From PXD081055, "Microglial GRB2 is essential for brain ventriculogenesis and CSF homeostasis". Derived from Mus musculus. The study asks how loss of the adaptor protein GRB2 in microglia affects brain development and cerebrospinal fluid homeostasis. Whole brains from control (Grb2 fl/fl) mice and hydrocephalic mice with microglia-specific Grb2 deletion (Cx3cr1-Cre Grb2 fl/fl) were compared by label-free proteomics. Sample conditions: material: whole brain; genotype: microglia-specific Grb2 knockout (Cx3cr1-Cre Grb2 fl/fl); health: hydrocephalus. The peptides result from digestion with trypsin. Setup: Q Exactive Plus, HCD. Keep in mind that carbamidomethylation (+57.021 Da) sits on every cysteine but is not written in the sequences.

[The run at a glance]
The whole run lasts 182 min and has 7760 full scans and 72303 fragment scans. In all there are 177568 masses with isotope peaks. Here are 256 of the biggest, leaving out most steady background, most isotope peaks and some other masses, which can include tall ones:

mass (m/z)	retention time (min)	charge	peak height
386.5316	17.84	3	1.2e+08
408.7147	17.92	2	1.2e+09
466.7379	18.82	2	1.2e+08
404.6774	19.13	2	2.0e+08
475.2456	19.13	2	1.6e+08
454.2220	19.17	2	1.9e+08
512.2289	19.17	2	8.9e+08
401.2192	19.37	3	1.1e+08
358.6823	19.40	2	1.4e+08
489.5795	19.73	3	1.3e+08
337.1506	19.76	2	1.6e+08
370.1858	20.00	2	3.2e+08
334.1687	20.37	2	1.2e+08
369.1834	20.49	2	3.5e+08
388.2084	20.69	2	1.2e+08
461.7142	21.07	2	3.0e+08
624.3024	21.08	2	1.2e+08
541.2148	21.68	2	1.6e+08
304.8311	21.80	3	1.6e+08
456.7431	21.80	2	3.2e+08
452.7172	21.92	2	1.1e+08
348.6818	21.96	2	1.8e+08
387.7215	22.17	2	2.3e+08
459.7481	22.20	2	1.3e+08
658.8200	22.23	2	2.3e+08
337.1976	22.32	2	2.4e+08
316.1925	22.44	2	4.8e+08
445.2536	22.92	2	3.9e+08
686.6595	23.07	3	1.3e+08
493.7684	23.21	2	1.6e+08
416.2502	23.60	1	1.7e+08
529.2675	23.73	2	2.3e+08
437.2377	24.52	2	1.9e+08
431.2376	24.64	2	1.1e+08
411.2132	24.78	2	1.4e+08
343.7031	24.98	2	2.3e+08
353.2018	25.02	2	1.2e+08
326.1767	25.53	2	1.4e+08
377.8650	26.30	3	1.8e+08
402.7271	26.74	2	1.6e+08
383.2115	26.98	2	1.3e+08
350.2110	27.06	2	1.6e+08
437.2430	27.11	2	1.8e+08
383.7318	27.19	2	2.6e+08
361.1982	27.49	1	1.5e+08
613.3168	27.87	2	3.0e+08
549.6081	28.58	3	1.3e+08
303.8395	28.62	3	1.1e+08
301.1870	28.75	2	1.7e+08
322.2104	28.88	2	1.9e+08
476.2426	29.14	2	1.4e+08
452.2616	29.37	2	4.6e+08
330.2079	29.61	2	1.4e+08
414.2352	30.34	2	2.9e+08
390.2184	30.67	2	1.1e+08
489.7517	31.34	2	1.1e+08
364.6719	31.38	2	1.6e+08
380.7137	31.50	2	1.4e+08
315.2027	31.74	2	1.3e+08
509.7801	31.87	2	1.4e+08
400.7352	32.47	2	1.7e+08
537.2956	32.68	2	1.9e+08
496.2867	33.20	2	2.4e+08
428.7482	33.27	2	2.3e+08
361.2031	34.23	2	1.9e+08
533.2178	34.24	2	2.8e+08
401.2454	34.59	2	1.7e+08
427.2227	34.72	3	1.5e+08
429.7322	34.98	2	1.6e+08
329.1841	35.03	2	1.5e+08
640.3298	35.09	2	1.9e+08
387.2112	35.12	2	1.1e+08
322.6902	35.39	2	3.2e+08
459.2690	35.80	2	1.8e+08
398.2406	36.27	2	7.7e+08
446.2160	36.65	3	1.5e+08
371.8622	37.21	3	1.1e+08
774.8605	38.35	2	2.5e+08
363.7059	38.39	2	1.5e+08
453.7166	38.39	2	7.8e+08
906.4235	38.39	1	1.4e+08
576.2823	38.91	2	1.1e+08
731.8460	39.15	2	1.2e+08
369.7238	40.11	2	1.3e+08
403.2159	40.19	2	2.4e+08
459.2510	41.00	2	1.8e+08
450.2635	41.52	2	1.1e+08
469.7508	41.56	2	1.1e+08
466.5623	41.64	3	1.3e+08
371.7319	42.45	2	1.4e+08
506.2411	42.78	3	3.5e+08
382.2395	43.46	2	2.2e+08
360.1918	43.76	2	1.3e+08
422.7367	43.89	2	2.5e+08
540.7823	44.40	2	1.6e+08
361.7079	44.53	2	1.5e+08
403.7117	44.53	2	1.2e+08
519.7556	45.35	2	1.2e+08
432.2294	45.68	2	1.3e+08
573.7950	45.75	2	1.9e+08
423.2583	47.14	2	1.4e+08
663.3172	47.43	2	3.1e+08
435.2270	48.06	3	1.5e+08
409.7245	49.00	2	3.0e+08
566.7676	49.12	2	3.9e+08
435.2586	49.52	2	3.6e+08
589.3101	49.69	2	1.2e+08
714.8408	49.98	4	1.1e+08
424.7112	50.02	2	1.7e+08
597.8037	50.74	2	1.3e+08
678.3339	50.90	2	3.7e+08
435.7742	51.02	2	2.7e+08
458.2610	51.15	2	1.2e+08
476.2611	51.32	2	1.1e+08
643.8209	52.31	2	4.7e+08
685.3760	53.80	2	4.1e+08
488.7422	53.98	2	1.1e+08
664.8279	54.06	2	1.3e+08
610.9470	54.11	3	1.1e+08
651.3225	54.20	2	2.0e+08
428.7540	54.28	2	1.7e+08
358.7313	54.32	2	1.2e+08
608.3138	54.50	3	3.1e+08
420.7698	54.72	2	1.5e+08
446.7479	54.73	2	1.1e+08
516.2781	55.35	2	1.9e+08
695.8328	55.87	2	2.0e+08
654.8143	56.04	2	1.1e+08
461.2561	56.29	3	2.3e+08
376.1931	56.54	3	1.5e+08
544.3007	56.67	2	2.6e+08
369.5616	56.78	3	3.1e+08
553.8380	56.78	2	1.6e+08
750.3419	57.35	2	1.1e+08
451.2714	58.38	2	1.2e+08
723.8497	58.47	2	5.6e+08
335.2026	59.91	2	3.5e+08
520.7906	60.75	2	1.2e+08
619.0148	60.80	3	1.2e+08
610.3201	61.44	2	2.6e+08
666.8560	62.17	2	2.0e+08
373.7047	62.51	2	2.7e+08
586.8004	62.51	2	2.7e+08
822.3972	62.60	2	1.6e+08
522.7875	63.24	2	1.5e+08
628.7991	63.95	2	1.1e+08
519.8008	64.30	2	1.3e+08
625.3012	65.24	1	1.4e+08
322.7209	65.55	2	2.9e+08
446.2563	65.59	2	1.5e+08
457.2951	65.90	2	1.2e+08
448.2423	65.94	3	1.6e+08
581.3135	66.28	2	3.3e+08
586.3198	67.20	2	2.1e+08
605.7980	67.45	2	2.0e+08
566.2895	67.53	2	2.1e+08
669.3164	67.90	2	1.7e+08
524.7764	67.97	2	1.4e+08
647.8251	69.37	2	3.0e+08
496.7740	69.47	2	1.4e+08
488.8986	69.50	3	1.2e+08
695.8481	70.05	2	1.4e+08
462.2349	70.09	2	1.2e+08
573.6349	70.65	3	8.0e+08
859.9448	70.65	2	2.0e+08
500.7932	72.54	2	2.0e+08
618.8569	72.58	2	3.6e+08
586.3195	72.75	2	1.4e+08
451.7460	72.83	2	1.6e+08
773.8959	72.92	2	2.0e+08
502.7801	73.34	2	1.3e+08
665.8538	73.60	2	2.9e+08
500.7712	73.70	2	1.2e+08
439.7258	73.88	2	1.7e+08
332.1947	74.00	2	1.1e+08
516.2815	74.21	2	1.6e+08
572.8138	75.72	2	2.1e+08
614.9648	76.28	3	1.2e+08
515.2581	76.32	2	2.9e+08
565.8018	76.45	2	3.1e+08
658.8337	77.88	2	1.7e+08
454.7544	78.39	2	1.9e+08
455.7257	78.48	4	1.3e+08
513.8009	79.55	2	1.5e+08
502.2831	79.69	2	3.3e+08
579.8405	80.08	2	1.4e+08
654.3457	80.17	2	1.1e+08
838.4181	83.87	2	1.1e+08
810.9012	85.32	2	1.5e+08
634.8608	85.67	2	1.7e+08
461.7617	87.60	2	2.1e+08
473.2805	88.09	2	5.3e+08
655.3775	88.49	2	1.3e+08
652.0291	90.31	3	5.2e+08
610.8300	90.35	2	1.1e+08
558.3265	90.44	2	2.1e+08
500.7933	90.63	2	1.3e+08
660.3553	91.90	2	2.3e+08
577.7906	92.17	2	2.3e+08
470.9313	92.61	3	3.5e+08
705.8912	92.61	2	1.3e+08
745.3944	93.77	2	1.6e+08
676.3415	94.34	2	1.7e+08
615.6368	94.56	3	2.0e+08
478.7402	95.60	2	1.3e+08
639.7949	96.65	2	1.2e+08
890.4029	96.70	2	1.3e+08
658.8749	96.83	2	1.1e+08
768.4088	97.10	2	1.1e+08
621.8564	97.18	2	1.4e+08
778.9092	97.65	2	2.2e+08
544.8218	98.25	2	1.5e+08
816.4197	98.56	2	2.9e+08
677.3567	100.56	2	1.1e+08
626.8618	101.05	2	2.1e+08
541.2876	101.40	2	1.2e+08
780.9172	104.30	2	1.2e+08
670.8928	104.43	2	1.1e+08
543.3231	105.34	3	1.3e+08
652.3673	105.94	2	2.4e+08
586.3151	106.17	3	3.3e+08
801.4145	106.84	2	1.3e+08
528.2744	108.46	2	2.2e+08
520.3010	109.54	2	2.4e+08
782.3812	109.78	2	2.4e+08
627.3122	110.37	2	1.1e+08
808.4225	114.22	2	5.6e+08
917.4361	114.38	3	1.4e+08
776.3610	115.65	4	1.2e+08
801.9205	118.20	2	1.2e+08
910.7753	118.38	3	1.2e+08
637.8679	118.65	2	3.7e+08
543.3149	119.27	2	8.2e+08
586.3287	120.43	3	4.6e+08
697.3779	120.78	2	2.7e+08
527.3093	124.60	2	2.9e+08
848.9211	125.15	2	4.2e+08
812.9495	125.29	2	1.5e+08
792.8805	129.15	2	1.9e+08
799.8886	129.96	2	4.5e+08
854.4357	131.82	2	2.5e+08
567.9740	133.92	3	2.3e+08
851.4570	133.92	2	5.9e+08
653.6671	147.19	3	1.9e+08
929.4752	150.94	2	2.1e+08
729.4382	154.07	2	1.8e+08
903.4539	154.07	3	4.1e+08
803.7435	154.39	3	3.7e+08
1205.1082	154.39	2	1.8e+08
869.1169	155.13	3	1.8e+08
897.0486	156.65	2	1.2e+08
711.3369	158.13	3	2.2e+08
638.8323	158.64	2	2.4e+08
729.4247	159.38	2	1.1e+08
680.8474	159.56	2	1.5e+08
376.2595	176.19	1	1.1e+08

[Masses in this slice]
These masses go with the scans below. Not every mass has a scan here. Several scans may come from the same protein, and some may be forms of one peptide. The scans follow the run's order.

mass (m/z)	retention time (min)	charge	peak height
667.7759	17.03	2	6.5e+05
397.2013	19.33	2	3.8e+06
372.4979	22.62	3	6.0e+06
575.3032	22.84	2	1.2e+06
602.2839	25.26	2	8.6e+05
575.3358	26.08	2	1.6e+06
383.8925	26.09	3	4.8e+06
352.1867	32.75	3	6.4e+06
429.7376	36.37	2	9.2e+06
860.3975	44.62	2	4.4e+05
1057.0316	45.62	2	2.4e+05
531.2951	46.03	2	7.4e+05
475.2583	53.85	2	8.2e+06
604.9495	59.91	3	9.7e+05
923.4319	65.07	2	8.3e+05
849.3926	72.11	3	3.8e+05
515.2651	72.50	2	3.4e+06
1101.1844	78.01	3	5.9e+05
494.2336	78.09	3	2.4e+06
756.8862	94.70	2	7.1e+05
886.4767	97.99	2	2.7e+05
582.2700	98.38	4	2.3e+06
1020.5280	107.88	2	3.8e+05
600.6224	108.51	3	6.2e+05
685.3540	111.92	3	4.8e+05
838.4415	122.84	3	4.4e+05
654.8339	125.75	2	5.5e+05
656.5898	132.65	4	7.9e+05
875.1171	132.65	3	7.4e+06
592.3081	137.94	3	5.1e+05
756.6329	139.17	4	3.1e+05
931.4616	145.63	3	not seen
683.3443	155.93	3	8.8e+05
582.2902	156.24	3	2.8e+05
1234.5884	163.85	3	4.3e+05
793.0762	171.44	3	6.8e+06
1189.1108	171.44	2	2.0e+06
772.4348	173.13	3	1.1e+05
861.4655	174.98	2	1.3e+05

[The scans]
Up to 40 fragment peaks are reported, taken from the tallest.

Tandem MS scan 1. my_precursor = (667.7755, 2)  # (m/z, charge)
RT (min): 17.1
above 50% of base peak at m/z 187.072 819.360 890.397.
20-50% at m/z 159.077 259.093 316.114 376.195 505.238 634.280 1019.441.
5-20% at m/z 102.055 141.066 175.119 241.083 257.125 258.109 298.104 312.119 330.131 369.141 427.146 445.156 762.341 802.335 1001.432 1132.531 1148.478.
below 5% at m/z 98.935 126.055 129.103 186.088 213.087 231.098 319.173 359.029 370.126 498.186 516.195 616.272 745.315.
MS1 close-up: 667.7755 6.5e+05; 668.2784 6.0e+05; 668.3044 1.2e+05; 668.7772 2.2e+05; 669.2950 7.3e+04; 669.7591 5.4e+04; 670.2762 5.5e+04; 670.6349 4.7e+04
Candidate: GEEEAGQEEGGSR
Confidence in the match: 0.99
Lower-ranked matches: none
Identified fragments: 175.119 [y1+]; 319.173 [y3+]; 376.195 [y4+]; 505.238 [y5+]; 634.280 [y6+]; 762.341 [y7+]; 819.360 [y8+]; 890.397 [y9+]; 1019.441 [y10+]; 1148.478 [y11+]; 187.072 [b2+]; 316.114 [b3+]; 445.156 [b4+]; 516.195 [b5+]; 616.272 [y6-H2O+]; 745.315 [y7-NH3+]; 802.335 [y8-NH3+]; 1001.432 [y10-H2O+]; 298.104 [b3-H2O+]; 427.146 [b4-H2O+]; 498.186 [b5-H2O+]; 159.077 [a2+]; 186.088 [int GQ]; 231.098 [int EE-CO]; 241.083 [int EE-H2O]; 257.125 [int AGQ]; 258.109 [int QE]; 259.093 [int EE]; 312.119 [int EEA-H2O]; 330.131 [int EEA]; 102.055 [imm(E)]

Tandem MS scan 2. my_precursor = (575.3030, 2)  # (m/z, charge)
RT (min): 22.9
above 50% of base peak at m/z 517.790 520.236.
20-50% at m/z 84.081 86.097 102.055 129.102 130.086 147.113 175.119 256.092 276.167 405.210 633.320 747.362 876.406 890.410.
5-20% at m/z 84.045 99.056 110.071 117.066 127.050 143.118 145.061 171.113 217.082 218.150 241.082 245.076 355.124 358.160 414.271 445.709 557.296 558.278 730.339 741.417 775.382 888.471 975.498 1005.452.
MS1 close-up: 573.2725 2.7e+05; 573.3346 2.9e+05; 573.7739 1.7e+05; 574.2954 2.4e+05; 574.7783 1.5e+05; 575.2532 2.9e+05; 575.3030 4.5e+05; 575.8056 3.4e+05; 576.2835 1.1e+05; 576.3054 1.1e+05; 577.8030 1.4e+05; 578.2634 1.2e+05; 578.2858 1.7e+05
Candidate: DHRPETPGIK
Confidence in the match: 0.99
Lower-ranked matches: none
Identified fragments: 147.113 [y1+]; 414.271 [y4+]; 741.417 [y7+]; 517.790 [y9++]; 890.410 [b8+]; 445.709 [b8++]; 129.102 [y1-H2O+]; 130.086 [y1-NH3+]; 84.045 [imm(E-H2O)]; 84.081 [imm(K-NH3)]; 86.097 [imm(L/I)]; 102.055 [imm(E)]; 110.071 [imm(H)]
Likely co-fragmented peptide: GSEENLDETR, charge 2, m/z 575.25; its peaks: 145.061 [b2+]; 175.119 [y1+]; 276.167 [y2+]; 405.210 [y3+]; 520.236 [y4+]; 633.320 [y5+]; 747.362 [y6+]; 876.406 [y7+]; 1005.452 [y8+]

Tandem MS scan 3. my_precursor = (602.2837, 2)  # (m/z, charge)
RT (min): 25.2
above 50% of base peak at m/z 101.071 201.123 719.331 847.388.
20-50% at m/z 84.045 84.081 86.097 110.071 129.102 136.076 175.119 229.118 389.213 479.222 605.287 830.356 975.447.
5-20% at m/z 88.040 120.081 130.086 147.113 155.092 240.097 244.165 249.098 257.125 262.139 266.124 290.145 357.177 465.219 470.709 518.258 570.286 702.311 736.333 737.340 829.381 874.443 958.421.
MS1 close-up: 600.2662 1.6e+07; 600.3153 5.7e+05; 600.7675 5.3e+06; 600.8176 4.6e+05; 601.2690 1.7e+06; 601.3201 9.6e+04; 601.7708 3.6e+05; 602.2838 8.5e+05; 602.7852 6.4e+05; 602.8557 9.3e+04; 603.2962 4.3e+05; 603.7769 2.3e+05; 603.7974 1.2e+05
Candidate: DLQQNSEVDR
Confidence in the match: 0.99
Lower-ranked matches: none
Identified fragments: 175.119 [y1+]; 290.145 [y2+]; 389.213 [y3+]; 518.258 [y4+]; 605.287 [y5+]; 719.331 [y6+]; 847.388 [y7+]; 975.447 [y8+]; 229.118 [b2+]; 357.177 [b3+]; 702.311 [y6-NH3+]; 829.381 [y7-H2O+]; 830.356 [y7-NH3+]; 958.421 [y8-NH3+]; 479.222 [y8-H2O++]; 88.040 [a1+]; 201.123 [a2+]; 257.125 [int QQ]; 84.045 [imm(E-H2O)]; 86.097 [imm(L/I)]; 101.071 [imm(Q)]

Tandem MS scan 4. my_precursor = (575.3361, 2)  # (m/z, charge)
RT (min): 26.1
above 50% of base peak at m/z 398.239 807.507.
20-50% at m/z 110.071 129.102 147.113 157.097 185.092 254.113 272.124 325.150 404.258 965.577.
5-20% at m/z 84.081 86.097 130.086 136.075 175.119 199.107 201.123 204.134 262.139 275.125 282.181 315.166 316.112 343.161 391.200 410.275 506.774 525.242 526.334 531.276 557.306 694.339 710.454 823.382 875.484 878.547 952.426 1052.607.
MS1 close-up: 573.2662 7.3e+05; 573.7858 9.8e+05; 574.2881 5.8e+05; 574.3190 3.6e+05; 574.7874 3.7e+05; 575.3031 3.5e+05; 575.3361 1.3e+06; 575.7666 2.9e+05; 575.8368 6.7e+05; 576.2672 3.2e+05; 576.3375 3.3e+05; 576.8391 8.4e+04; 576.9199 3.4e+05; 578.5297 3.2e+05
Candidate: PSSAPALKPGPK
Confidence in the match: 0.99
Lower-ranked matches: none
Identified fragments: 147.113 [y1+]; 398.239 [y4+]; 526.334 [y5+]; 710.454 [y7+]; 807.507 [y8+]; 404.258 [y8++]; 878.547 [y9+]; 965.577 [y10+]; 1052.607 [y11+]; 185.092 [b2+]; 272.124 [b3+]; 343.161 [b4+]; 129.102 [y1-H2O+]; 130.086 [y1-NH3+]; 254.113 [b3-H2O+]; 325.150 [b4-H2O+]; 157.097 [a2+]; 315.166 [a4+]; 282.181 [int PAL]; 410.275 [int PALK]; 84.081 [imm(K-NH3)]; 86.097 [imm(L/I)]

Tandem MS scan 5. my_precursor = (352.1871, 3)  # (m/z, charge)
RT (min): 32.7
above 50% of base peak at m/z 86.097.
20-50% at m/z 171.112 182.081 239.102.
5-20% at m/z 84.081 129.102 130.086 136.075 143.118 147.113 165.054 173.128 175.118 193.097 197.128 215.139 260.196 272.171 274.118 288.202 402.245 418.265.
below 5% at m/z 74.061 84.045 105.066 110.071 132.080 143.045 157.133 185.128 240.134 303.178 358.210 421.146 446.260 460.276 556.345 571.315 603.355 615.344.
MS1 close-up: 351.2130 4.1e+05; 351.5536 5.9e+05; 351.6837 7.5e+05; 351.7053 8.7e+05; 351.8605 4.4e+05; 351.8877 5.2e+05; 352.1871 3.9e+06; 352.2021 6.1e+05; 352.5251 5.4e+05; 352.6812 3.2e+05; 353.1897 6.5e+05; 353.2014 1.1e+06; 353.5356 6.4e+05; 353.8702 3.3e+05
Candidate: no reliable match

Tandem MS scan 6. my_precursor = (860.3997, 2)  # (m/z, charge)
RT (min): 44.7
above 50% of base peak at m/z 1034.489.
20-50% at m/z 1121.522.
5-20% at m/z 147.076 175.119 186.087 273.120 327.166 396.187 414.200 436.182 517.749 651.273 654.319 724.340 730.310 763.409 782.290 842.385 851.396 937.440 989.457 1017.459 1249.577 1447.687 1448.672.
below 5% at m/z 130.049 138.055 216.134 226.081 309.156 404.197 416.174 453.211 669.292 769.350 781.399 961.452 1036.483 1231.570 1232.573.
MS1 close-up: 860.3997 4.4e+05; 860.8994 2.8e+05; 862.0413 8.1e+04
Candidate: QGSPTQSPPADTSFGSR
Confidence in the match: 0.99
Lower-ranked matches: none
Identified fragments: 175.119 [y1+]; 654.319 [y6+]; 769.350 [y7+]; 937.440 [y9+]; 1034.489 [y10+]; 517.749 [y10++]; 1121.522 [y11+]; 1249.577 [y12+]; 1447.687 [y14+]; 724.340 [y14++]; 186.087 [b2+]; 273.120 [b3+]; 1017.459 [y10-NH3+]; 1231.570 [y12-H2O+]; 453.211 [b5-H2O+]; 669.292 [b7-NH3+]; 851.396 [p-H2O++]; 309.156 [int PTQ-H2O]; 327.166 [int PTQ]; 414.200 [int SPTQ]; 1232.573 [y12-H2O+ iso1]

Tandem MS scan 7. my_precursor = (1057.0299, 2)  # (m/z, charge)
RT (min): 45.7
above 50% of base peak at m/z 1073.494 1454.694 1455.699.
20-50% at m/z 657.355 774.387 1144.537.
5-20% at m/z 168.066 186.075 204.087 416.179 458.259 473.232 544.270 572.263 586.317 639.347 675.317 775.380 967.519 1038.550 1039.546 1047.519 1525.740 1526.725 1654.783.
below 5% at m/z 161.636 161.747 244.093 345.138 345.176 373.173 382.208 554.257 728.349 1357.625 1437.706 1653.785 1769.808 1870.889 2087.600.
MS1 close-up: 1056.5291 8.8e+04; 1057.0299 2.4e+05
Candidate: unassigned

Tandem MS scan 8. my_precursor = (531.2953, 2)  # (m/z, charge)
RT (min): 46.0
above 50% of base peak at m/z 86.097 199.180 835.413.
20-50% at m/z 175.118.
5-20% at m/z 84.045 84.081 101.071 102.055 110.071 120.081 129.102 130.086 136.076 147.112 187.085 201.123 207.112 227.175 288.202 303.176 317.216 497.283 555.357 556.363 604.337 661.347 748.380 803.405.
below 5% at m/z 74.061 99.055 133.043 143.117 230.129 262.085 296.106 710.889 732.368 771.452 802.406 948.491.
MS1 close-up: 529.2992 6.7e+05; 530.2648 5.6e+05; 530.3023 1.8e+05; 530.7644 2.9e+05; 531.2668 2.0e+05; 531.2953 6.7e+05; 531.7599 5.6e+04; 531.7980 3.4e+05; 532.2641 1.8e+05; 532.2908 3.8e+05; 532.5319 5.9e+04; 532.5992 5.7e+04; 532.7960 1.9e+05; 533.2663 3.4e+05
Candidate: LLSSGSAEGLK
Confidence in the match: 0.99
Lower-ranked matches: none
Identified fragments: 147.112 [y1+]; 317.216 [y3+]; 661.347 [y7+]; 748.380 [y8+]; 835.413 [y9+]; 948.491 [y10+]; 227.175 [b2+]; 129.102 [y1-H2O+]; 130.086 [y1-NH3+]; 199.180 [a2+]; 201.123 [int LS]; 84.045 [imm(E-H2O)]; 84.081 [imm(K-NH3)]; 86.097 [imm(L/I)]; 102.055 [imm(E)]

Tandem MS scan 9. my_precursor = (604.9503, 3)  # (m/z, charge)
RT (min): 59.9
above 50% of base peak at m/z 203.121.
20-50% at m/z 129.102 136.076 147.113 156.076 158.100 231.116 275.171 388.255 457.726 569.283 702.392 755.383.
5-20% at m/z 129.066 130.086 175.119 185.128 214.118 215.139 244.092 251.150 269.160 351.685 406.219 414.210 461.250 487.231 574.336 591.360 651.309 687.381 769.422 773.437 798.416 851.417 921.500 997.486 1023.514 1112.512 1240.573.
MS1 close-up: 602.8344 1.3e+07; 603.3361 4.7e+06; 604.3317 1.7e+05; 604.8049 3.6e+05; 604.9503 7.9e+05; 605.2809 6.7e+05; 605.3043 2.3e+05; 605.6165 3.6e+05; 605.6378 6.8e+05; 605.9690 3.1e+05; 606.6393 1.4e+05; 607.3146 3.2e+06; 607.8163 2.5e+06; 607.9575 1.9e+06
Candidate: MVVNEGADGGQSVYHIH
Confidence in the match: 0.99
Lower-ranked matches: none
Identified fragments: 156.076 [y1+]; 269.160 [y2+]; 406.219 [y3+]; 569.283 [y4+]; 755.383 [y6+]; 997.486 [y9+]; 1112.512 [y10+]; 1240.573 [y12+]; 231.116 [b2+]; 251.150 [y2-H2O+]; 203.121 [a2+]; 129.066 [int GA]; 214.118 [int VN]; 244.092 [int NE]; 414.210 [int YHI]; 487.231 [int SVYH]; 136.076 [imm(Y)]

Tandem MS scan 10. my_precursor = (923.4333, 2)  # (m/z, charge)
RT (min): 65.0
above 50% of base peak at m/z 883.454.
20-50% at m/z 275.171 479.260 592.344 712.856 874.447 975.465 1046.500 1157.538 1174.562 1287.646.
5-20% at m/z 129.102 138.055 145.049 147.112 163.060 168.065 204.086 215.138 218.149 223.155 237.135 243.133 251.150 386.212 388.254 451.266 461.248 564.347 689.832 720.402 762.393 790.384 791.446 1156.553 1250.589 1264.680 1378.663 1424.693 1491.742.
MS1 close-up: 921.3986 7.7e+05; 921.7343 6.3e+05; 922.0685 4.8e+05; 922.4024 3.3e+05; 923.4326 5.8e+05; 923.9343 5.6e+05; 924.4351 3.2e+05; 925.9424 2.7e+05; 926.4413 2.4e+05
Candidate: no peptide assigned

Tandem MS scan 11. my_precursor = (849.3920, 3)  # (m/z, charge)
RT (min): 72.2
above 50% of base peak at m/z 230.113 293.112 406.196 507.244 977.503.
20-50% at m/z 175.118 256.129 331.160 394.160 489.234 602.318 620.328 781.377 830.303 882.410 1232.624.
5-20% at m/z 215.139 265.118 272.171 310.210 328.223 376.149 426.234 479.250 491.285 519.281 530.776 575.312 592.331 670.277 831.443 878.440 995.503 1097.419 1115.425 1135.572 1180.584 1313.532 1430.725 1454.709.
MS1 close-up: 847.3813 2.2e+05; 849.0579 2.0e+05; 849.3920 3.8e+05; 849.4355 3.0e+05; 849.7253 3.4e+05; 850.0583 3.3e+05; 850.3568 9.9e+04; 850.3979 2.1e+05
Candidate: CPQHFCPTSPTPGTPVYTQVDR isolated at M+1
Confidence in the match: 0.90
Lower-ranked matches: none
Identified fragments: 175.118 [y1+]; 781.377 [y6+]; 977.503 [y8+]; 1135.572 [y10+]; 1232.624 [y11+]; 1430.725 [y13+]; 670.277 [b5+]; 830.303 [b6+]; 1115.425 [b9+]; 1313.532 [b11+]; 530.776 [y9-H2O++]; 1097.419 [b9-H2O+]; 256.129 [int TPG]

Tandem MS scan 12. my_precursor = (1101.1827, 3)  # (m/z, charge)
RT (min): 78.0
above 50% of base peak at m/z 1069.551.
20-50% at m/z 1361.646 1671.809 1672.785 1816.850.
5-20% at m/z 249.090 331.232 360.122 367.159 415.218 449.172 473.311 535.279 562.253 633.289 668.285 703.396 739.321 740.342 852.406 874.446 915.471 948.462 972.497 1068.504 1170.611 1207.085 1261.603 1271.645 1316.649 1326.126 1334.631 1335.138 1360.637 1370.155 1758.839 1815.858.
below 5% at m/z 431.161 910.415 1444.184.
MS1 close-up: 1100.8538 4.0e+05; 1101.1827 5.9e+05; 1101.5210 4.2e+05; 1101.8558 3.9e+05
Candidate: ALETM(+15.99)AEQTTDVVHSPSTDTTPGPDTEAALAK isolated at M+1
Confidence in the match: 0.90
Lower-ranked matches: none
Identified fragments: 331.232 [y3+]; 473.311 [y5+]; 703.396 [y7+]; 915.471 [y9+]; 972.497 [y10+]; 1069.551 [y11+]; 535.279 [y11++]; 1170.611 [y12+]; 1271.645 [y13+]; 1671.809 [y17+]; 1758.839 [y18+]; 948.462 [y19++]; 1334.631 [y26++]; 1370.155 [y27++]; 415.218 [b4+]; 562.253 [b5+]; 633.289 [b6+]; 1261.603 [y25-NH3++]; 1326.126 [y26-NH3++]; 1361.646 [y27-NH3++]; 249.090 [int TM(+15.99)]; 367.159 [int PGPD]; 449.172 [int ETM(+15.99)A]; 1335.138 [y26++ iso1]

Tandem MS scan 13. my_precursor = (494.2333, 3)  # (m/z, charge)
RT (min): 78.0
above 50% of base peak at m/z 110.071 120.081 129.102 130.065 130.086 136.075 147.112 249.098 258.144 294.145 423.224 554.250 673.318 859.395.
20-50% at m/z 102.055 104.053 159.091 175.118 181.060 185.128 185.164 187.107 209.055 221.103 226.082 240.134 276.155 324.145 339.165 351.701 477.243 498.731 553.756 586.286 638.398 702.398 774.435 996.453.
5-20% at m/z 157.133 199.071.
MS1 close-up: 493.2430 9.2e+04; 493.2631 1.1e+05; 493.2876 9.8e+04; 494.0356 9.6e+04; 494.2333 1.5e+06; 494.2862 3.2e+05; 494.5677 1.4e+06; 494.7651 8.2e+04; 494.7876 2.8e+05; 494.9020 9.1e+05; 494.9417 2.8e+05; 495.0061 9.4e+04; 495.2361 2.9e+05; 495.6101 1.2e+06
Candidate: ENLQHWSYFEK
Confidence in the match: 0.99
Lower-ranked matches: none
Identified fragments: 147.112 [y1+]; 276.155 [y2+]; 423.224 [y3+]; 586.286 [y4+]; 673.318 [y5+]; 859.395 [y6+]; 996.453 [y7+]; 498.731 [y7++]; 129.102 [y1-H2O+]; 130.086 [y1-NH3+]; 258.144 [y2-H2O+]; 553.756 [y8-H2O++]; 554.250 [y8-NH3++]; 226.082 [b2-H2O+]; 339.165 [b3-H2O+]; 102.055 [a1+]; 324.145 [int HW]; 110.071 [imm(H)]; 120.081 [imm(F)]; 136.075 [imm(Y)]; 159.091 [imm(W)]

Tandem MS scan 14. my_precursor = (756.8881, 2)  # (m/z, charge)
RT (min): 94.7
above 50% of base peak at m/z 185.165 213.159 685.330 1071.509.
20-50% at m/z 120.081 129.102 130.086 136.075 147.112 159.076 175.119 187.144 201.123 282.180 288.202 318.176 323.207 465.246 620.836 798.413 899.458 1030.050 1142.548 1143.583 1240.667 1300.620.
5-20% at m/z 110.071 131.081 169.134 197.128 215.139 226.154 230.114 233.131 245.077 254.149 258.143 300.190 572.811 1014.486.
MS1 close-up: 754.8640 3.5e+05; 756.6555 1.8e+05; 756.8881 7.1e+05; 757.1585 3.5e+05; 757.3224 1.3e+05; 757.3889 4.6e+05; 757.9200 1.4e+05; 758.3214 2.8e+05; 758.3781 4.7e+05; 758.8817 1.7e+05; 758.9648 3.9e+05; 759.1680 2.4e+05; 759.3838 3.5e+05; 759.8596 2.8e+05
Candidate: VLSAAGDTLGYFNGK
Confidence in the match: 0.99
Lower-ranked matches: none
Identified fragments: 147.112 [y1+]; 318.176 [y3+]; 465.246 [y4+]; 685.330 [y6+]; 798.413 [y7+]; 899.458 [y8+]; 1014.486 [y9+]; 1071.509 [y10+]; 1142.548 [y11+]; 1300.620 [y13+]; 213.159 [b2+]; 300.190 [b3+]; 129.102 [y1-H2O+]; 130.086 [y1-NH3+]; 282.180 [b3-H2O+]; 185.165 [a2+]; 131.081 [int SA-CO]; 159.076 [int SA]; 187.144 [int TL-CO]; 197.128 [int TL-H2O]; 201.123 [int LS]; 215.139 [int TL]; 230.114 [int SAA]; 120.081 [imm(F)]; 136.075 [imm(Y)]

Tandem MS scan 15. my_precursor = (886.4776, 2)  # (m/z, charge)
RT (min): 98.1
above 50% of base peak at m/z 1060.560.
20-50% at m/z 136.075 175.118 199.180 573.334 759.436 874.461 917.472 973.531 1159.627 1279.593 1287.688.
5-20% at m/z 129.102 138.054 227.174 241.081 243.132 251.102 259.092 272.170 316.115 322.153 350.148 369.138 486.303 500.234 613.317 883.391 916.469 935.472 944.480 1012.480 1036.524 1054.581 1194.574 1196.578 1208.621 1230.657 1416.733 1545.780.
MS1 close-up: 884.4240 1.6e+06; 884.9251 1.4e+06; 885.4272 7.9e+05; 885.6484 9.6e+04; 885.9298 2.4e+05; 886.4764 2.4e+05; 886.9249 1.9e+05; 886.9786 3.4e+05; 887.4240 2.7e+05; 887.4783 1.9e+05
Candidate: LLEEGAVSVDSVSPTLR
Confidence in the match: 0.99
Lower-ranked matches: none
Identified fragments: 175.118 [y1+]; 486.303 [y4+]; 573.334 [y5+]; 759.436 [y7+]; 874.461 [y8+]; 973.531 [y9+]; 1060.560 [y10+]; 1159.627 [y11+]; 1230.657 [y12+]; 1287.688 [y13+]; 1416.733 [y14+]; 1545.780 [y15+]; 227.174 [b2+]; 613.317 [b6+]; 199.180 [a2+]; 241.081 [int EE-H2O]; 243.132 [int LE]; 259.092 [int EE]; 316.115 [int EEG]

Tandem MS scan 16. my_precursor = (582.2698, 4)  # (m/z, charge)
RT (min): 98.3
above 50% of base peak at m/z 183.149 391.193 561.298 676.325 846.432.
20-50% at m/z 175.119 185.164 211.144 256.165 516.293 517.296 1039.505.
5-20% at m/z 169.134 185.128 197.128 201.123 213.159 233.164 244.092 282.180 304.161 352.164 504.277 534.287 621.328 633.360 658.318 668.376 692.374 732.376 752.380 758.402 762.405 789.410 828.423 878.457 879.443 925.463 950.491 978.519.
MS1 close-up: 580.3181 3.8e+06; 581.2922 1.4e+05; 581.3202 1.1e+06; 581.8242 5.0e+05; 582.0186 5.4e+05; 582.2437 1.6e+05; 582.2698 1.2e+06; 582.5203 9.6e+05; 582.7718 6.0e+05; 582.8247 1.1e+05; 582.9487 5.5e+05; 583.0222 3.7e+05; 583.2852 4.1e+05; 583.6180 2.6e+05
Candidate: TNGLGNHANESAHNMTDGLSER isolated at M+1
Confidence in the match: 0.55
Lower-ranked matches: TN(+0.98)GLGNHANESAHNMTDGLSER 0.25
Identified fragments for the leading candidate: 175.119 [y1+]; 304.161 [y2+]; 391.193 [y3+]; 504.277 [y4+]; 561.298 [y5+]; 676.325 [y6+]; 658.318 [y6-H2O+]

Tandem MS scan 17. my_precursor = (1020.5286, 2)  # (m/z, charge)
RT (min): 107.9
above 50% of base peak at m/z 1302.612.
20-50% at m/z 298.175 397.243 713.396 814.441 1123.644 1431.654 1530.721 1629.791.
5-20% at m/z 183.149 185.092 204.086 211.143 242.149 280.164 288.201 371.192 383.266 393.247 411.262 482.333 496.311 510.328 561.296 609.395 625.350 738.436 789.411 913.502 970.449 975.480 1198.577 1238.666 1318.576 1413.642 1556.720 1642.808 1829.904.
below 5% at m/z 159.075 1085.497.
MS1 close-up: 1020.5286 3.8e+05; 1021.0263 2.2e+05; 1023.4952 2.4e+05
Candidate: LPSIVVEPTEGEVESGELR
Confidence in the match: 0.99
Lower-ranked matches: none
Identified fragments: 288.201 [y2+]; 561.296 [y5+]; 789.411 [y7+]; 1302.612 [y12+]; 1431.654 [y13+]; 1530.721 [y14+]; 1629.791 [y15+]; 1829.904 [y17+]; 211.143 [b2+]; 298.175 [b3+]; 411.262 [b4+]; 510.328 [b5+]; 609.395 [b6+]; 738.436 [b7+]; 1413.642 [y13-H2O+]; 280.164 [b3-H2O+]; 393.247 [b4-H2O+]; 183.149 [a2+]; 383.266 [a4+]; 482.333 [a5+]; 185.092 [int PS]; 397.243 [int PSIV]; 496.311 [int PSIVV]; 625.350 [int PSIVVE]

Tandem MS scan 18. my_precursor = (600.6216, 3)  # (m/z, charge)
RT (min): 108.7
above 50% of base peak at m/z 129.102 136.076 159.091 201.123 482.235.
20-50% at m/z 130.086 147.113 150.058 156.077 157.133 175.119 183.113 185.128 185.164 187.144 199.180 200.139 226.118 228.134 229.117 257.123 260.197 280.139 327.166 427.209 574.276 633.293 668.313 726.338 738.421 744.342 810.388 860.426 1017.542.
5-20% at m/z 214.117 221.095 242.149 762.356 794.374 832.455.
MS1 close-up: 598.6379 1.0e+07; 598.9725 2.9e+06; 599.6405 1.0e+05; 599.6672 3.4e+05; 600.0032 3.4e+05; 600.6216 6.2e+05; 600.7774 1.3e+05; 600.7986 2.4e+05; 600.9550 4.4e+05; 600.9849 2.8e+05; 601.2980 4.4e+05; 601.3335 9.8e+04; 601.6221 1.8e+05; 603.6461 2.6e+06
Candidate: AAHFFSTLQEWPQTH
Confidence in the match: 0.99
Lower-ranked matches: none
Identified fragments: 156.077 [y1+]; 257.123 [y2+]; 482.235 [y4+]; 668.313 [y5+]; 280.139 [b3+]; 427.209 [b4+]; 574.276 [b5+]; 762.356 [b7+]; 744.342 [b7-H2O+]; 327.166 [int PQT]; 159.091 [imm(W)]

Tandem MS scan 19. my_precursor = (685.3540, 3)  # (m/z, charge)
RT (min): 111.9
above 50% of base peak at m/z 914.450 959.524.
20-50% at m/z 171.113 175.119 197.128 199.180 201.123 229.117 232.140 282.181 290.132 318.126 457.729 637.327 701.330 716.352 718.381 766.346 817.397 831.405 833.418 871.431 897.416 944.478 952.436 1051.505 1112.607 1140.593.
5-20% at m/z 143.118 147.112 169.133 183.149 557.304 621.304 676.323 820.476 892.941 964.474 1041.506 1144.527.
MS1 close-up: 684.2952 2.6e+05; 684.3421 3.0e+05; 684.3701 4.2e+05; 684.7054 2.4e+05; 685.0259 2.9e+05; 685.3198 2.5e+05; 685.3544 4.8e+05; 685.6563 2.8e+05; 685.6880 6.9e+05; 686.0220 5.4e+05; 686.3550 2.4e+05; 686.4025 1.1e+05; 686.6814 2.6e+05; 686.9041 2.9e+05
Candidate: GIVNGAAPELPVPTGGPMAGAR plus a sodium ion in place of a proton (+21.982 Da), site not determined
Confidence in the match: 0.40
Lower-ranked matches: none
Identified fragments: 175.119 [y1+]; 716.352 [y8+]; 817.397 [y9+]; 914.450 [y10+]; 457.729 [y10++]; 892.941 [y19++]; 171.113 [b2+]; 831.405 [b9+]; 944.478 [b10+]; 1140.593 [b12+]; 897.416 [y10-NH3+]; 143.118 [a2+]; 1112.607 [a12+]

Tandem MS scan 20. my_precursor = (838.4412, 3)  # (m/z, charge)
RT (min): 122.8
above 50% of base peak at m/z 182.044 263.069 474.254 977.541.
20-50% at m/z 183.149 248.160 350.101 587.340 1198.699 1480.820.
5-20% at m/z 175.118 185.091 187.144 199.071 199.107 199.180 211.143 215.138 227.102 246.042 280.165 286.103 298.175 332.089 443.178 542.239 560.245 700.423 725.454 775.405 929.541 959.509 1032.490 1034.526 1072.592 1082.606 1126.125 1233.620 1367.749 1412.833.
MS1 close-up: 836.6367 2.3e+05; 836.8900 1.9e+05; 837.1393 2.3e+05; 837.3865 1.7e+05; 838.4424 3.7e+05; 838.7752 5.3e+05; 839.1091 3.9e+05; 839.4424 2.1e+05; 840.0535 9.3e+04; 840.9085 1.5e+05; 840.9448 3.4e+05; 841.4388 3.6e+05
Candidate: DM(+15.99)SPLPESEVTLGKDVVILPETK
Confidence in the match: 0.90
Lower-ranked matches: none
Identified fragments: 248.160 [y2+]; 474.254 [y4+]; 587.340 [y5+]; 700.423 [y6+]; 1198.699 [y11+]; 1412.833 [y13+]; 977.541 [y18++]; 1082.606 [y20++]; 1126.125 [y21++]; 263.069 [b2+]; 350.101 [b3+]; 199.071 [b2-CH4SO+]; 286.103 [b3-CH4SO+]; 332.089 [b3-H2O+]; 183.149 [int PL-CO]; 185.091 [int SP]; 187.144 [int TL-CO]; 199.107 [int PE-CO]; 211.143 [int PL]; 215.138 [int TL]; 227.102 [int PE]; 280.165 [int SPL-H2O]; 298.175 [int SPL]; 443.178 [int PESE]

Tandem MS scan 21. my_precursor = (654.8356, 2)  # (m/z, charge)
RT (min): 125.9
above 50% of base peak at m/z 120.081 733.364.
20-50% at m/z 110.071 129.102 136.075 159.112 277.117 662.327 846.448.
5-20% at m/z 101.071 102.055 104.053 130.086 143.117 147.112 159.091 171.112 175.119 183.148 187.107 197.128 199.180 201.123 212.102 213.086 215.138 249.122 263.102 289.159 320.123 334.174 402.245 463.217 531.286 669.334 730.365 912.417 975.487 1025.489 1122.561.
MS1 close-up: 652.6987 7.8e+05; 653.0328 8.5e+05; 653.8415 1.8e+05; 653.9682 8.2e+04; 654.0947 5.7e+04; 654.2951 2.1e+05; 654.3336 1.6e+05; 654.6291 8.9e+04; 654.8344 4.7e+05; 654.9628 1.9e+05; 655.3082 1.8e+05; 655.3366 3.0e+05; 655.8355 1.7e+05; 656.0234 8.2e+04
Candidate: SVFEIAMELNR
Confidence in the match: 0.99
Lower-ranked matches: none
Identified fragments: 175.119 [y1+]; 289.159 [y2+]; 402.245 [y3+]; 531.286 [y4+]; 662.327 [y5+]; 733.364 [y6+]; 846.448 [y7+]; 975.487 [y8+]; 1122.561 [y9+]; 187.107 [b2+]; 334.174 [b3+]; 463.217 [b4+]; 159.112 [a2+]; 249.122 [int FE-CO]; 277.117 [int FE]; 102.055 [imm(E)]; 104.053 [imm(M)]; 120.081 [imm(F)]

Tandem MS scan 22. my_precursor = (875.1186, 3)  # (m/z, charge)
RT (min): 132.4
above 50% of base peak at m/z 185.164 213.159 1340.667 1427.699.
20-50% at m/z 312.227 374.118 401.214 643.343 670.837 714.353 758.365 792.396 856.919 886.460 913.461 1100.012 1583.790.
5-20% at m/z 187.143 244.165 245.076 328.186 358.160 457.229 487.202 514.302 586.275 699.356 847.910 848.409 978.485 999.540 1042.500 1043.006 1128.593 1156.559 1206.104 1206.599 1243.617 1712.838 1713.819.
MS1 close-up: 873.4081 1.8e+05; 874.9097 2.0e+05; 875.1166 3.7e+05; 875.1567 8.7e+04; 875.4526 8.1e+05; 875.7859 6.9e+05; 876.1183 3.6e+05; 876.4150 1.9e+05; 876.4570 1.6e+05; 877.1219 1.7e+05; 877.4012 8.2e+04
Candidate: LVVLDEELEGVSPDELKDELPER
Confidence in the match: 0.99
Lower-ranked matches: none
Identified fragments: 401.214 [y3+]; 514.302 [y4+]; 643.343 [y5+]; 758.365 [y6+]; 886.460 [y7+]; 999.540 [y8+]; 1128.593 [y9+]; 1243.617 [y10+]; 1340.667 [y11+]; 670.837 [y11++]; 1427.699 [y12+]; 714.353 [y12++]; 1583.790 [y14+]; 792.396 [y14++]; 1712.838 [y15+]; 856.919 [y15++]; 913.461 [y16++]; 1042.500 [y18++]; 1100.012 [y19++]; 1156.559 [y20++]; 1206.104 [y21++]; 213.159 [b2+]; 312.227 [b3+]; 847.910 [y15-H2O++]; 848.409 [y15-NH3++]; 185.164 [a2+]; 245.076 [int DE]; 328.186 [int VLD]; 358.160 [int LDE]; 374.118 [int DEE]; 457.229 [int VLDE]; 487.202 [int LDEE]; 1043.006 [y18++ iso1]; 1206.599 [y21++ iso1]

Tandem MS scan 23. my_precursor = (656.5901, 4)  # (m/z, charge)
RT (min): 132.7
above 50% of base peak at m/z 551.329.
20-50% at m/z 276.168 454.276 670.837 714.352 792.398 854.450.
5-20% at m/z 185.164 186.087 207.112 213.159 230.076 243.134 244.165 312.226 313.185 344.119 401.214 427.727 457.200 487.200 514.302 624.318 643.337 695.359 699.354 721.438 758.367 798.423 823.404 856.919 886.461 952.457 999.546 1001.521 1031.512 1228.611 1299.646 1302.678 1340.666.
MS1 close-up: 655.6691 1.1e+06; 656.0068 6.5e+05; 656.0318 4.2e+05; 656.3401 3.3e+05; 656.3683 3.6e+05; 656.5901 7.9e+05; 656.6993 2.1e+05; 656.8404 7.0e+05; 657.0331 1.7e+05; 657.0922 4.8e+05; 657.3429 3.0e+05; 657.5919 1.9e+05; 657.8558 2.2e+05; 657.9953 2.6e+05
The same neutral mass as scan 22, at another charge and at about the same time. Shared peaks include scan 22's y6+, y7+, y8+, y11+, y11++, y12++, y14++ and y15++.
Candidate: LVVLDEELEGVSPDELKDELPER
Confidence in the match: 0.99
Lower-ranked matches: none
Identified fragments: 401.214 [y3+]; 514.302 [y4+]; 643.337 [y5+]; 758.367 [y6+]; 886.461 [y7+]; 999.546 [y8+]; 1340.666 [y11+]; 670.837 [y11++]; 714.352 [y12++]; 792.398 [y14++]; 856.919 [y15++]; 213.159 [b2+]; 312.226 [b3+]; 798.423 [b7+]; 185.164 [a2+]; 487.200 [int LDEE]
Likely co-fragmented peptide: GQPASLLAYLEQAGASPHR, charge 3, m/z 656.01; its peaks: 186.087 [b2+]; 624.318 [y6+]; 695.359 [y7+]; 952.457 [y9+]; 1228.611 [y11+]; 1299.646 [y12+]

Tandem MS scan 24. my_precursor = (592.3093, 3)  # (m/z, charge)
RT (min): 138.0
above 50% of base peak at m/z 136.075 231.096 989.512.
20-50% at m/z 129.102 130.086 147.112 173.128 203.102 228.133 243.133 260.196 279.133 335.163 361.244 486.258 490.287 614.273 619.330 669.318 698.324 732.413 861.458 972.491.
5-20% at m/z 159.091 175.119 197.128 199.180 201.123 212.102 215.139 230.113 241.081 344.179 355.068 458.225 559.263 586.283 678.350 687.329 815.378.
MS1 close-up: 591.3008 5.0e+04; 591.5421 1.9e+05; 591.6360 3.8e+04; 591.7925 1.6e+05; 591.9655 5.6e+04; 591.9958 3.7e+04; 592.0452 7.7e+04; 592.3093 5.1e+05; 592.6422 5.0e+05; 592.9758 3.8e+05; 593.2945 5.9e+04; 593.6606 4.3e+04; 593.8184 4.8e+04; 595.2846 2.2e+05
Candidate: TELNQTVQELEETLK
Confidence in the match: 0.99
Lower-ranked matches: none
Identified fragments: 147.112 [y1+]; 260.196 [y2+]; 361.244 [y3+]; 490.287 [y4+]; 619.330 [y5+]; 732.413 [y6+]; 861.458 [y7+]; 989.512 [y8+]; 231.096 [b2+]; 344.179 [b3+]; 458.225 [b4+]; 586.283 [b5+]; 687.329 [b6+]; 129.102 [y1-H2O+]; 130.086 [y1-NH3+]; 972.491 [y8-NH3+]; 486.258 [y8-H2O++]; 669.318 [b6-H2O+]; 203.102 [a2+]; 173.128 [int TV-CO]; 197.128 [int TL-H2O]; 201.123 [int TV]; 212.102 [int QT-H2O]; 215.139 [int TL]; 228.133 [int LN]; 230.113 [int QT]; 243.133 [int EL]

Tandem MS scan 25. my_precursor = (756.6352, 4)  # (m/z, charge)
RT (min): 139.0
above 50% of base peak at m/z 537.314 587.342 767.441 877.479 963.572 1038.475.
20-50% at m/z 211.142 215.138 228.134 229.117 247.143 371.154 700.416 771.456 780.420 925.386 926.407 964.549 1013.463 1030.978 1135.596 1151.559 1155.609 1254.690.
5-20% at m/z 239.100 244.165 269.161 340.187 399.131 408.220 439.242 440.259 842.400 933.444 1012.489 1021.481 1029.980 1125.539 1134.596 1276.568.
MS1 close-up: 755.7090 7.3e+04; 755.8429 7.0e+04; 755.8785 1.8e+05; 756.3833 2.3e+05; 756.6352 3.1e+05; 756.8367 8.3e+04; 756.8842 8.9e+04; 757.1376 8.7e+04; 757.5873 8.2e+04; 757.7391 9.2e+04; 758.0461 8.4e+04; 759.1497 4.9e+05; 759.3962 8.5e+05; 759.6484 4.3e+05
Candidate: NADLHSGTELIVDNSMAPASDLALPLETK isolated at M+1
Confidence in the match: 0.90
Lower-ranked matches: none
Identified fragments: 587.342 [y5+]; 700.416 [y6+]; 771.456 [y7+]; 1254.690 [y12+]; 925.386 [b9+]; 1038.475 [b10+]; 1151.559 [b11+]; 933.444 [b18++]; 1012.489 [b20++]; 1155.609 [y22-H2O++]; 340.187 [int PLE]; 371.154 [int PASD]

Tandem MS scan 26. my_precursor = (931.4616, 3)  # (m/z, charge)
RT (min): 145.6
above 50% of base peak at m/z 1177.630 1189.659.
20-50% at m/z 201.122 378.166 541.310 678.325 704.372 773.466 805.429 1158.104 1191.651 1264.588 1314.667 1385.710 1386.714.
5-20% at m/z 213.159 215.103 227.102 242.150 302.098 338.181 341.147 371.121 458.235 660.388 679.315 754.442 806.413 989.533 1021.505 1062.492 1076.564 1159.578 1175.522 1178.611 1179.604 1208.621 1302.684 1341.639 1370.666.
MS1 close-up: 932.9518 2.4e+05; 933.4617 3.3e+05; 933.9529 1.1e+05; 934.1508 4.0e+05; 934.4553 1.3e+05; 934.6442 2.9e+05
Candidate: GEDSSPENILTYVAHTSALTYPPATR isolated at M+2
Confidence in the match: 0.90
Lower-ranked matches: none
Identified fragments: 541.310 [y5+]; 704.372 [y6+]; 805.429 [y7+]; 989.533 [y9+]; 1076.564 [y10+]; 1177.630 [y11+]; 1314.667 [y12+]; 1385.710 [y13+]; 1158.104 [y21++]; 302.098 [b3+]; 371.121 [b4-H2O+]; 341.147 [int PEN]; 1386.714 [y13+ iso1]

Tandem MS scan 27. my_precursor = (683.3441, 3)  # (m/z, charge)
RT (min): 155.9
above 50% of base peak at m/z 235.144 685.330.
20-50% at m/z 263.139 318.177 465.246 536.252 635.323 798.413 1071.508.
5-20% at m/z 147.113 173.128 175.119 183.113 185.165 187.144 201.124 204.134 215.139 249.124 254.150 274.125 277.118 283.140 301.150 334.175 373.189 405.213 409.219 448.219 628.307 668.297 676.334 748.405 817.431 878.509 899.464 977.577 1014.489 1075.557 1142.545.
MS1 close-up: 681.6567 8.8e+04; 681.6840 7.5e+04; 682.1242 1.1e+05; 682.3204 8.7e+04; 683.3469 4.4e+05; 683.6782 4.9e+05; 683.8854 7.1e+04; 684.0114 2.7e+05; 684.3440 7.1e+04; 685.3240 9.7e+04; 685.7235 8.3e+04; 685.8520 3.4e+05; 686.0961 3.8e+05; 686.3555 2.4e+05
Relative to scan 14, the neutral mass is about 535.25 Da heavier. Shared peaks include scan 14's y3+, y4+, y6+, y7+, y8+, y9+, y10+ and y11+. Moved by the same mass: that scan's b2+ to 748.405 (b7+ here).
Candidate: YVAAMVLSAAGDTLGYFNGK
Confidence in the match: 0.99
Lower-ranked matches: none
Identified fragments: 147.113 [y1+]; 204.134 [y2+]; 318.177 [y3+]; 465.246 [y4+]; 628.307 [y5+]; 685.330 [y6+]; 798.413 [y7+]; 899.464 [y8+]; 1014.489 [y9+]; 1071.508 [y10+]; 1142.545 [y11+]; 263.139 [b2+]; 334.175 [b3+]; 405.213 [b4+]; 536.252 [b5+]; 635.323 [b6+]; 748.405 [b7+]; 301.150 [y3-NH3+]; 448.219 [y4-NH3+]; 668.297 [y6-NH3+]; 817.431 [b8-H2O+]; 235.144 [a2+]; 173.128 [int LS-CO]; 183.113 [int LS-H2O]; 187.144 [int TL-CO]; 201.124 [int LS]; 215.139 [int TL]; 373.189 [int VAAM]

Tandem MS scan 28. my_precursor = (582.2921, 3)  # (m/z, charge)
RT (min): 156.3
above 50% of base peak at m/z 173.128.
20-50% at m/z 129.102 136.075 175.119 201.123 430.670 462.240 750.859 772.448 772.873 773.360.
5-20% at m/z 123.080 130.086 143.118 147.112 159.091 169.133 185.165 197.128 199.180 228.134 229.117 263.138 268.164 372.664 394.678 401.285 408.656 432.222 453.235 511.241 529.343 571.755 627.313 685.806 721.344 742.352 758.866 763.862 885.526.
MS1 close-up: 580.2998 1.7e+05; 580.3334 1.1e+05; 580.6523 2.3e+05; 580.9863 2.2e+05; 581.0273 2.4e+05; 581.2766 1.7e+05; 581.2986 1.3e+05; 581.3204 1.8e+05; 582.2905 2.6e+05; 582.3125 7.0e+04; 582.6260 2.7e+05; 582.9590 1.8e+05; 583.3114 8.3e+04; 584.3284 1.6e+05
Candidate: TVYETLDIGWQLLR + a calcium ion in place of two protons (+37.947 Da) (site open)
Confidence in the match: 0.40
Lower-ranked matches: none
Identified fragments: 175.119 [y1+]; 401.285 [y3+]; 529.343 [y4+]; 772.448 [y6+]; 885.526 [y7+]; 772.873 [y12++]; 201.123 [b2+]; 511.241 [y8-NH3++]; 763.862 [y12-H2O++]; 173.128 [a2+]; 263.138 [int VY]; 136.075 [imm(Y)]; 159.091 [imm(W)]

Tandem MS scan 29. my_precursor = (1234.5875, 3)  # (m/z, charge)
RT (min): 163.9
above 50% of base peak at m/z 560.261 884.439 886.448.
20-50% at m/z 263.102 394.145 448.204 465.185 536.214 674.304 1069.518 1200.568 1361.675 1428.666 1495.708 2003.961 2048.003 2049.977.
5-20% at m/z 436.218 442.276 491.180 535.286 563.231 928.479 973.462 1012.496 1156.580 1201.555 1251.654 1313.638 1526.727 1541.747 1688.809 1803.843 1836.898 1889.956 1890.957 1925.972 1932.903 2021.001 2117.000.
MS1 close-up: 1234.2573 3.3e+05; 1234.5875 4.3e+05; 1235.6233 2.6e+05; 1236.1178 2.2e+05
Candidate: DFMAALEAEPYDDIVGETVEKTEFIPLLDGDEK isolated at M+2
Confidence in the match: 0.90
Lower-ranked matches: none
Identified fragments: 448.204 [y4+]; 563.231 [y5+]; 886.448 [y8+]; 1361.675 [y24++]; 263.102 [b2+]; 394.145 [b3+]; 465.185 [b4+]; 536.214 [b5+]; 491.180 [int PYDD]

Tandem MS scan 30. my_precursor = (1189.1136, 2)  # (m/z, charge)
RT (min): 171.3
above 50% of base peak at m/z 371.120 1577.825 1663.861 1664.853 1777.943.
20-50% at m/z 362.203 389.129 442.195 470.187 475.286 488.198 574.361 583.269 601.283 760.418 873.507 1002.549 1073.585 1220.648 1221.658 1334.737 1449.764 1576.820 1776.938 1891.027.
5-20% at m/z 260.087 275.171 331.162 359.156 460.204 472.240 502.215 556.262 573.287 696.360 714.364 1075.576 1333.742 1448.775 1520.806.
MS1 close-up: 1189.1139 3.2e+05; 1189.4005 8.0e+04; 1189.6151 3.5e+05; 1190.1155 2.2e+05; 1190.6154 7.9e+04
Candidate: ESGDVLLSGADIFAELGEVISGAK
Confidence in the match: 0.90
Lower-ranked matches: none
Identified fragments: 275.171 [y3+]; 362.203 [y4+]; 475.286 [y5+]; 574.361 [y6+]; 760.418 [y8+]; 873.507 [y9+]; 1002.549 [y10+]; 1073.585 [y11+]; 1220.648 [y12+]; 1333.742 [y13+]; 1448.775 [y14+]; 1576.820 [y16+]; 1663.861 [y17+]; 1776.938 [y18+]; 389.129 [b4+]; 488.198 [b5+]; 601.283 [b6+]; 714.364 [b7+]; 371.120 [b4-H2O+]; 470.187 [b5-H2O+]; 583.269 [b6-H2O+]; 696.360 [b7-H2O+]; 460.204 [a5+]; 573.287 [a6+]; 260.087 [int SGD]; 359.156 [int SGDV]; 1221.658 [y12+ iso1]; 1577.825 [y16+ iso1]; 1664.853 [y17+ iso1]

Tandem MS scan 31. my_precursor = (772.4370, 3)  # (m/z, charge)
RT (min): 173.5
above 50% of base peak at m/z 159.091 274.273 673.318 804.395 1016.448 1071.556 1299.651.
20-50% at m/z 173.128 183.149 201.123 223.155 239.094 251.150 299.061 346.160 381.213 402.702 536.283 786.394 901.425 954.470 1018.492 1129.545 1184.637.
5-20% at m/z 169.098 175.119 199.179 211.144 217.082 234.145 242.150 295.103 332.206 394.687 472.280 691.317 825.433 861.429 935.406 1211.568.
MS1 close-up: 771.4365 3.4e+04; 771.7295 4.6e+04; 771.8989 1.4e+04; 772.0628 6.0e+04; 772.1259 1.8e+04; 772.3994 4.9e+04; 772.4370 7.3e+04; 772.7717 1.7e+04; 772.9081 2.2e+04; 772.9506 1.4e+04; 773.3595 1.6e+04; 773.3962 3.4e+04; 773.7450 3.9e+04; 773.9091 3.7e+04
Candidate: none found

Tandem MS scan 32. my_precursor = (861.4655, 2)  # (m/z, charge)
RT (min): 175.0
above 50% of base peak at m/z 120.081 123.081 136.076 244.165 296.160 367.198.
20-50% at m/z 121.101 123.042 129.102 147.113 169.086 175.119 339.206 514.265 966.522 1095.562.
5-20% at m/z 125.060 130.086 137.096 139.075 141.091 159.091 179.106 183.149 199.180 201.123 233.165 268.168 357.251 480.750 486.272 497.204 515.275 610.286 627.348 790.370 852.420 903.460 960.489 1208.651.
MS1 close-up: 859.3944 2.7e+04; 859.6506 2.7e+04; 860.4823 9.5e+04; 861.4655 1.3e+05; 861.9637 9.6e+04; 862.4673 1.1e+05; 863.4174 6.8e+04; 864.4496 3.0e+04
Candidate: (-17.03)-QLAAFLEGFYEIIPK
Confidence in the match: 0.99
Lower-ranked matches: none
Identified fragments: 147.113 [y1+]; 244.165 [y2+]; 357.251 [y3+]; 966.522 [y8+]; 1095.562 [y9+]; 1208.651 [y10+]; 296.160 [b3+]; 367.198 [b4+]; 514.265 [b5+]; 627.348 [b6+]; 960.489 [b9+]; 129.102 [y1-H2O+]; 130.086 [y1-NH3+]; 268.168 [a3+]; 486.272 [a5+]; 497.204 [int EGFY]; 120.081 [imm(F)]; 136.076 [imm(Y)]

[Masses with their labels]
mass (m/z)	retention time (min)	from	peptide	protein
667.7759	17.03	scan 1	GEEEAGQEEGGSR	Huwe1
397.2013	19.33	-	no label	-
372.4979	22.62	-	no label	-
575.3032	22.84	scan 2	DHRPETPGIK	Psd3
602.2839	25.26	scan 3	DLQQNSEVDR	Ptprn2
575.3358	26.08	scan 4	PSSAPALKPGPK	Map4
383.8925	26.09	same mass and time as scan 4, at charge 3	PSSAPALKPGPK	Map4
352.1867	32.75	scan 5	no label	-
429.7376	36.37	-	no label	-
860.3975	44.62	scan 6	QGSPTQSPPADTSFGSR	Rims1
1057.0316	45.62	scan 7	no label	-
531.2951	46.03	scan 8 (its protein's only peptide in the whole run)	LLSSGSAEGLK	Iglon5 (rests on one peptide)
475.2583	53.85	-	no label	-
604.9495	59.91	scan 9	MVVNEGADGGQSVYHIH	Hint1
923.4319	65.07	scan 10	no label	-
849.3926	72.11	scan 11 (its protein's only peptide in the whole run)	CPQHFCPTSPTPGTPVYTQVDR isolated at M+1	Ksr2 (rests on one peptide)
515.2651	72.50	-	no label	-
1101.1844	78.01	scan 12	ALETM(+15.99)AEQTTDVVHSPSTDTTPGPDTEAALAK isolated at M+1	Map4
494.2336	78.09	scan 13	ENLQHWSYFEK	Adprh
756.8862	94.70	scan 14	VLSAAGDTLGYFNGK	Adprh
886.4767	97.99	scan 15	LLEEGAVSVDSVSPTLR	Wdfy3
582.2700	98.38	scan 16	TNGLGNHANESAHNMTDGLSER isolated at M+1 (uncertain)	Palmd, if the peptide is right
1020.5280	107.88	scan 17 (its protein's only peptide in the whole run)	LPSIVVEPTEGEVESGELR	Lbh (rests on one peptide)
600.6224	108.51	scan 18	AAHFFSTLQEWPQTH	Agk
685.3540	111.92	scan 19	GIVNGAAPELPVPTGGPMAGAR with a sodium ion in place of a proton (+21.982 Da); the site is not settled (only a guess)	Atp6v1b2, if the peptide is right
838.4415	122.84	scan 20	DM(+15.99)SPLPESEVTLGKDVVILPETK	Map4
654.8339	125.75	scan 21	SVFEIAMELNR	Dbt
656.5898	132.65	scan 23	LVVLDEELEGVSPDELKDELPER	Gmfb
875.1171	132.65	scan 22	LVVLDEELEGVSPDELKDELPER	Gmfb
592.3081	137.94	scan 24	TELNQTVQELEETLK	Homer1
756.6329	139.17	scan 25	NADLHSGTELIVDNSMAPASDLALPLETK isolated at M+1	Map4
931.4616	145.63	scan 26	GEDSSPENILTYVAHTSALTYPPATR isolated at M+2	Ptprn2
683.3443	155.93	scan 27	YVAAMVLSAAGDTLGYFNGK	Adprh
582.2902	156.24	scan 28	TVYETLDIGWQLLR with a calcium ion in place of two protons (+37.947 Da) (unlocalised) (only a guess)	Atp6v1b2, if the peptide is right
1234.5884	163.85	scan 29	DFMAALEAEPYDDIVGETVEKTEFIPLLDGDEK isolated at M+2	Map4
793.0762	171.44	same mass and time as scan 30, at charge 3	ESGDVLLSGADIFAELGEVISGAK	Crym
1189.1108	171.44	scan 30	ESGDVLLSGADIFAELGEVISGAK	Crym
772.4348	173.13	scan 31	no label	-
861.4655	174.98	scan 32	(-17.03)-QLAAFLEGFYEIIPK	Huwe1

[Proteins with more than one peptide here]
- Scans 1 and 32: 2 peptides of E3 ubiquitin-protein ligase HUWE1 (Huwe1, Q7TMY8). These scans cover residues 1300-1312 and 4225-4239 of its 4377 residues.
- Scans 3 and 26: 2 peptides of Receptor-type tyrosine-protein phosphatase N2 (Ptprn2, P80560). These scans cover residues 181-206 and 306-315 of its 1001 residues.
- Scans 4, 12, 20, 25 and 29: 5 peptides of Microtubule-associated protein 4 (Map4, P27546). These scans cover residues 24-56, 240-271, 473-495, 529-557 and 764-775 of its 1125 residues.
- Scans 13, 14 and 27: 3 peptides of ADP-ribosylhydrolase ARH1 (Adprh, P54923). These scans cover residues 9-28 and 220-230 of its 362 residues.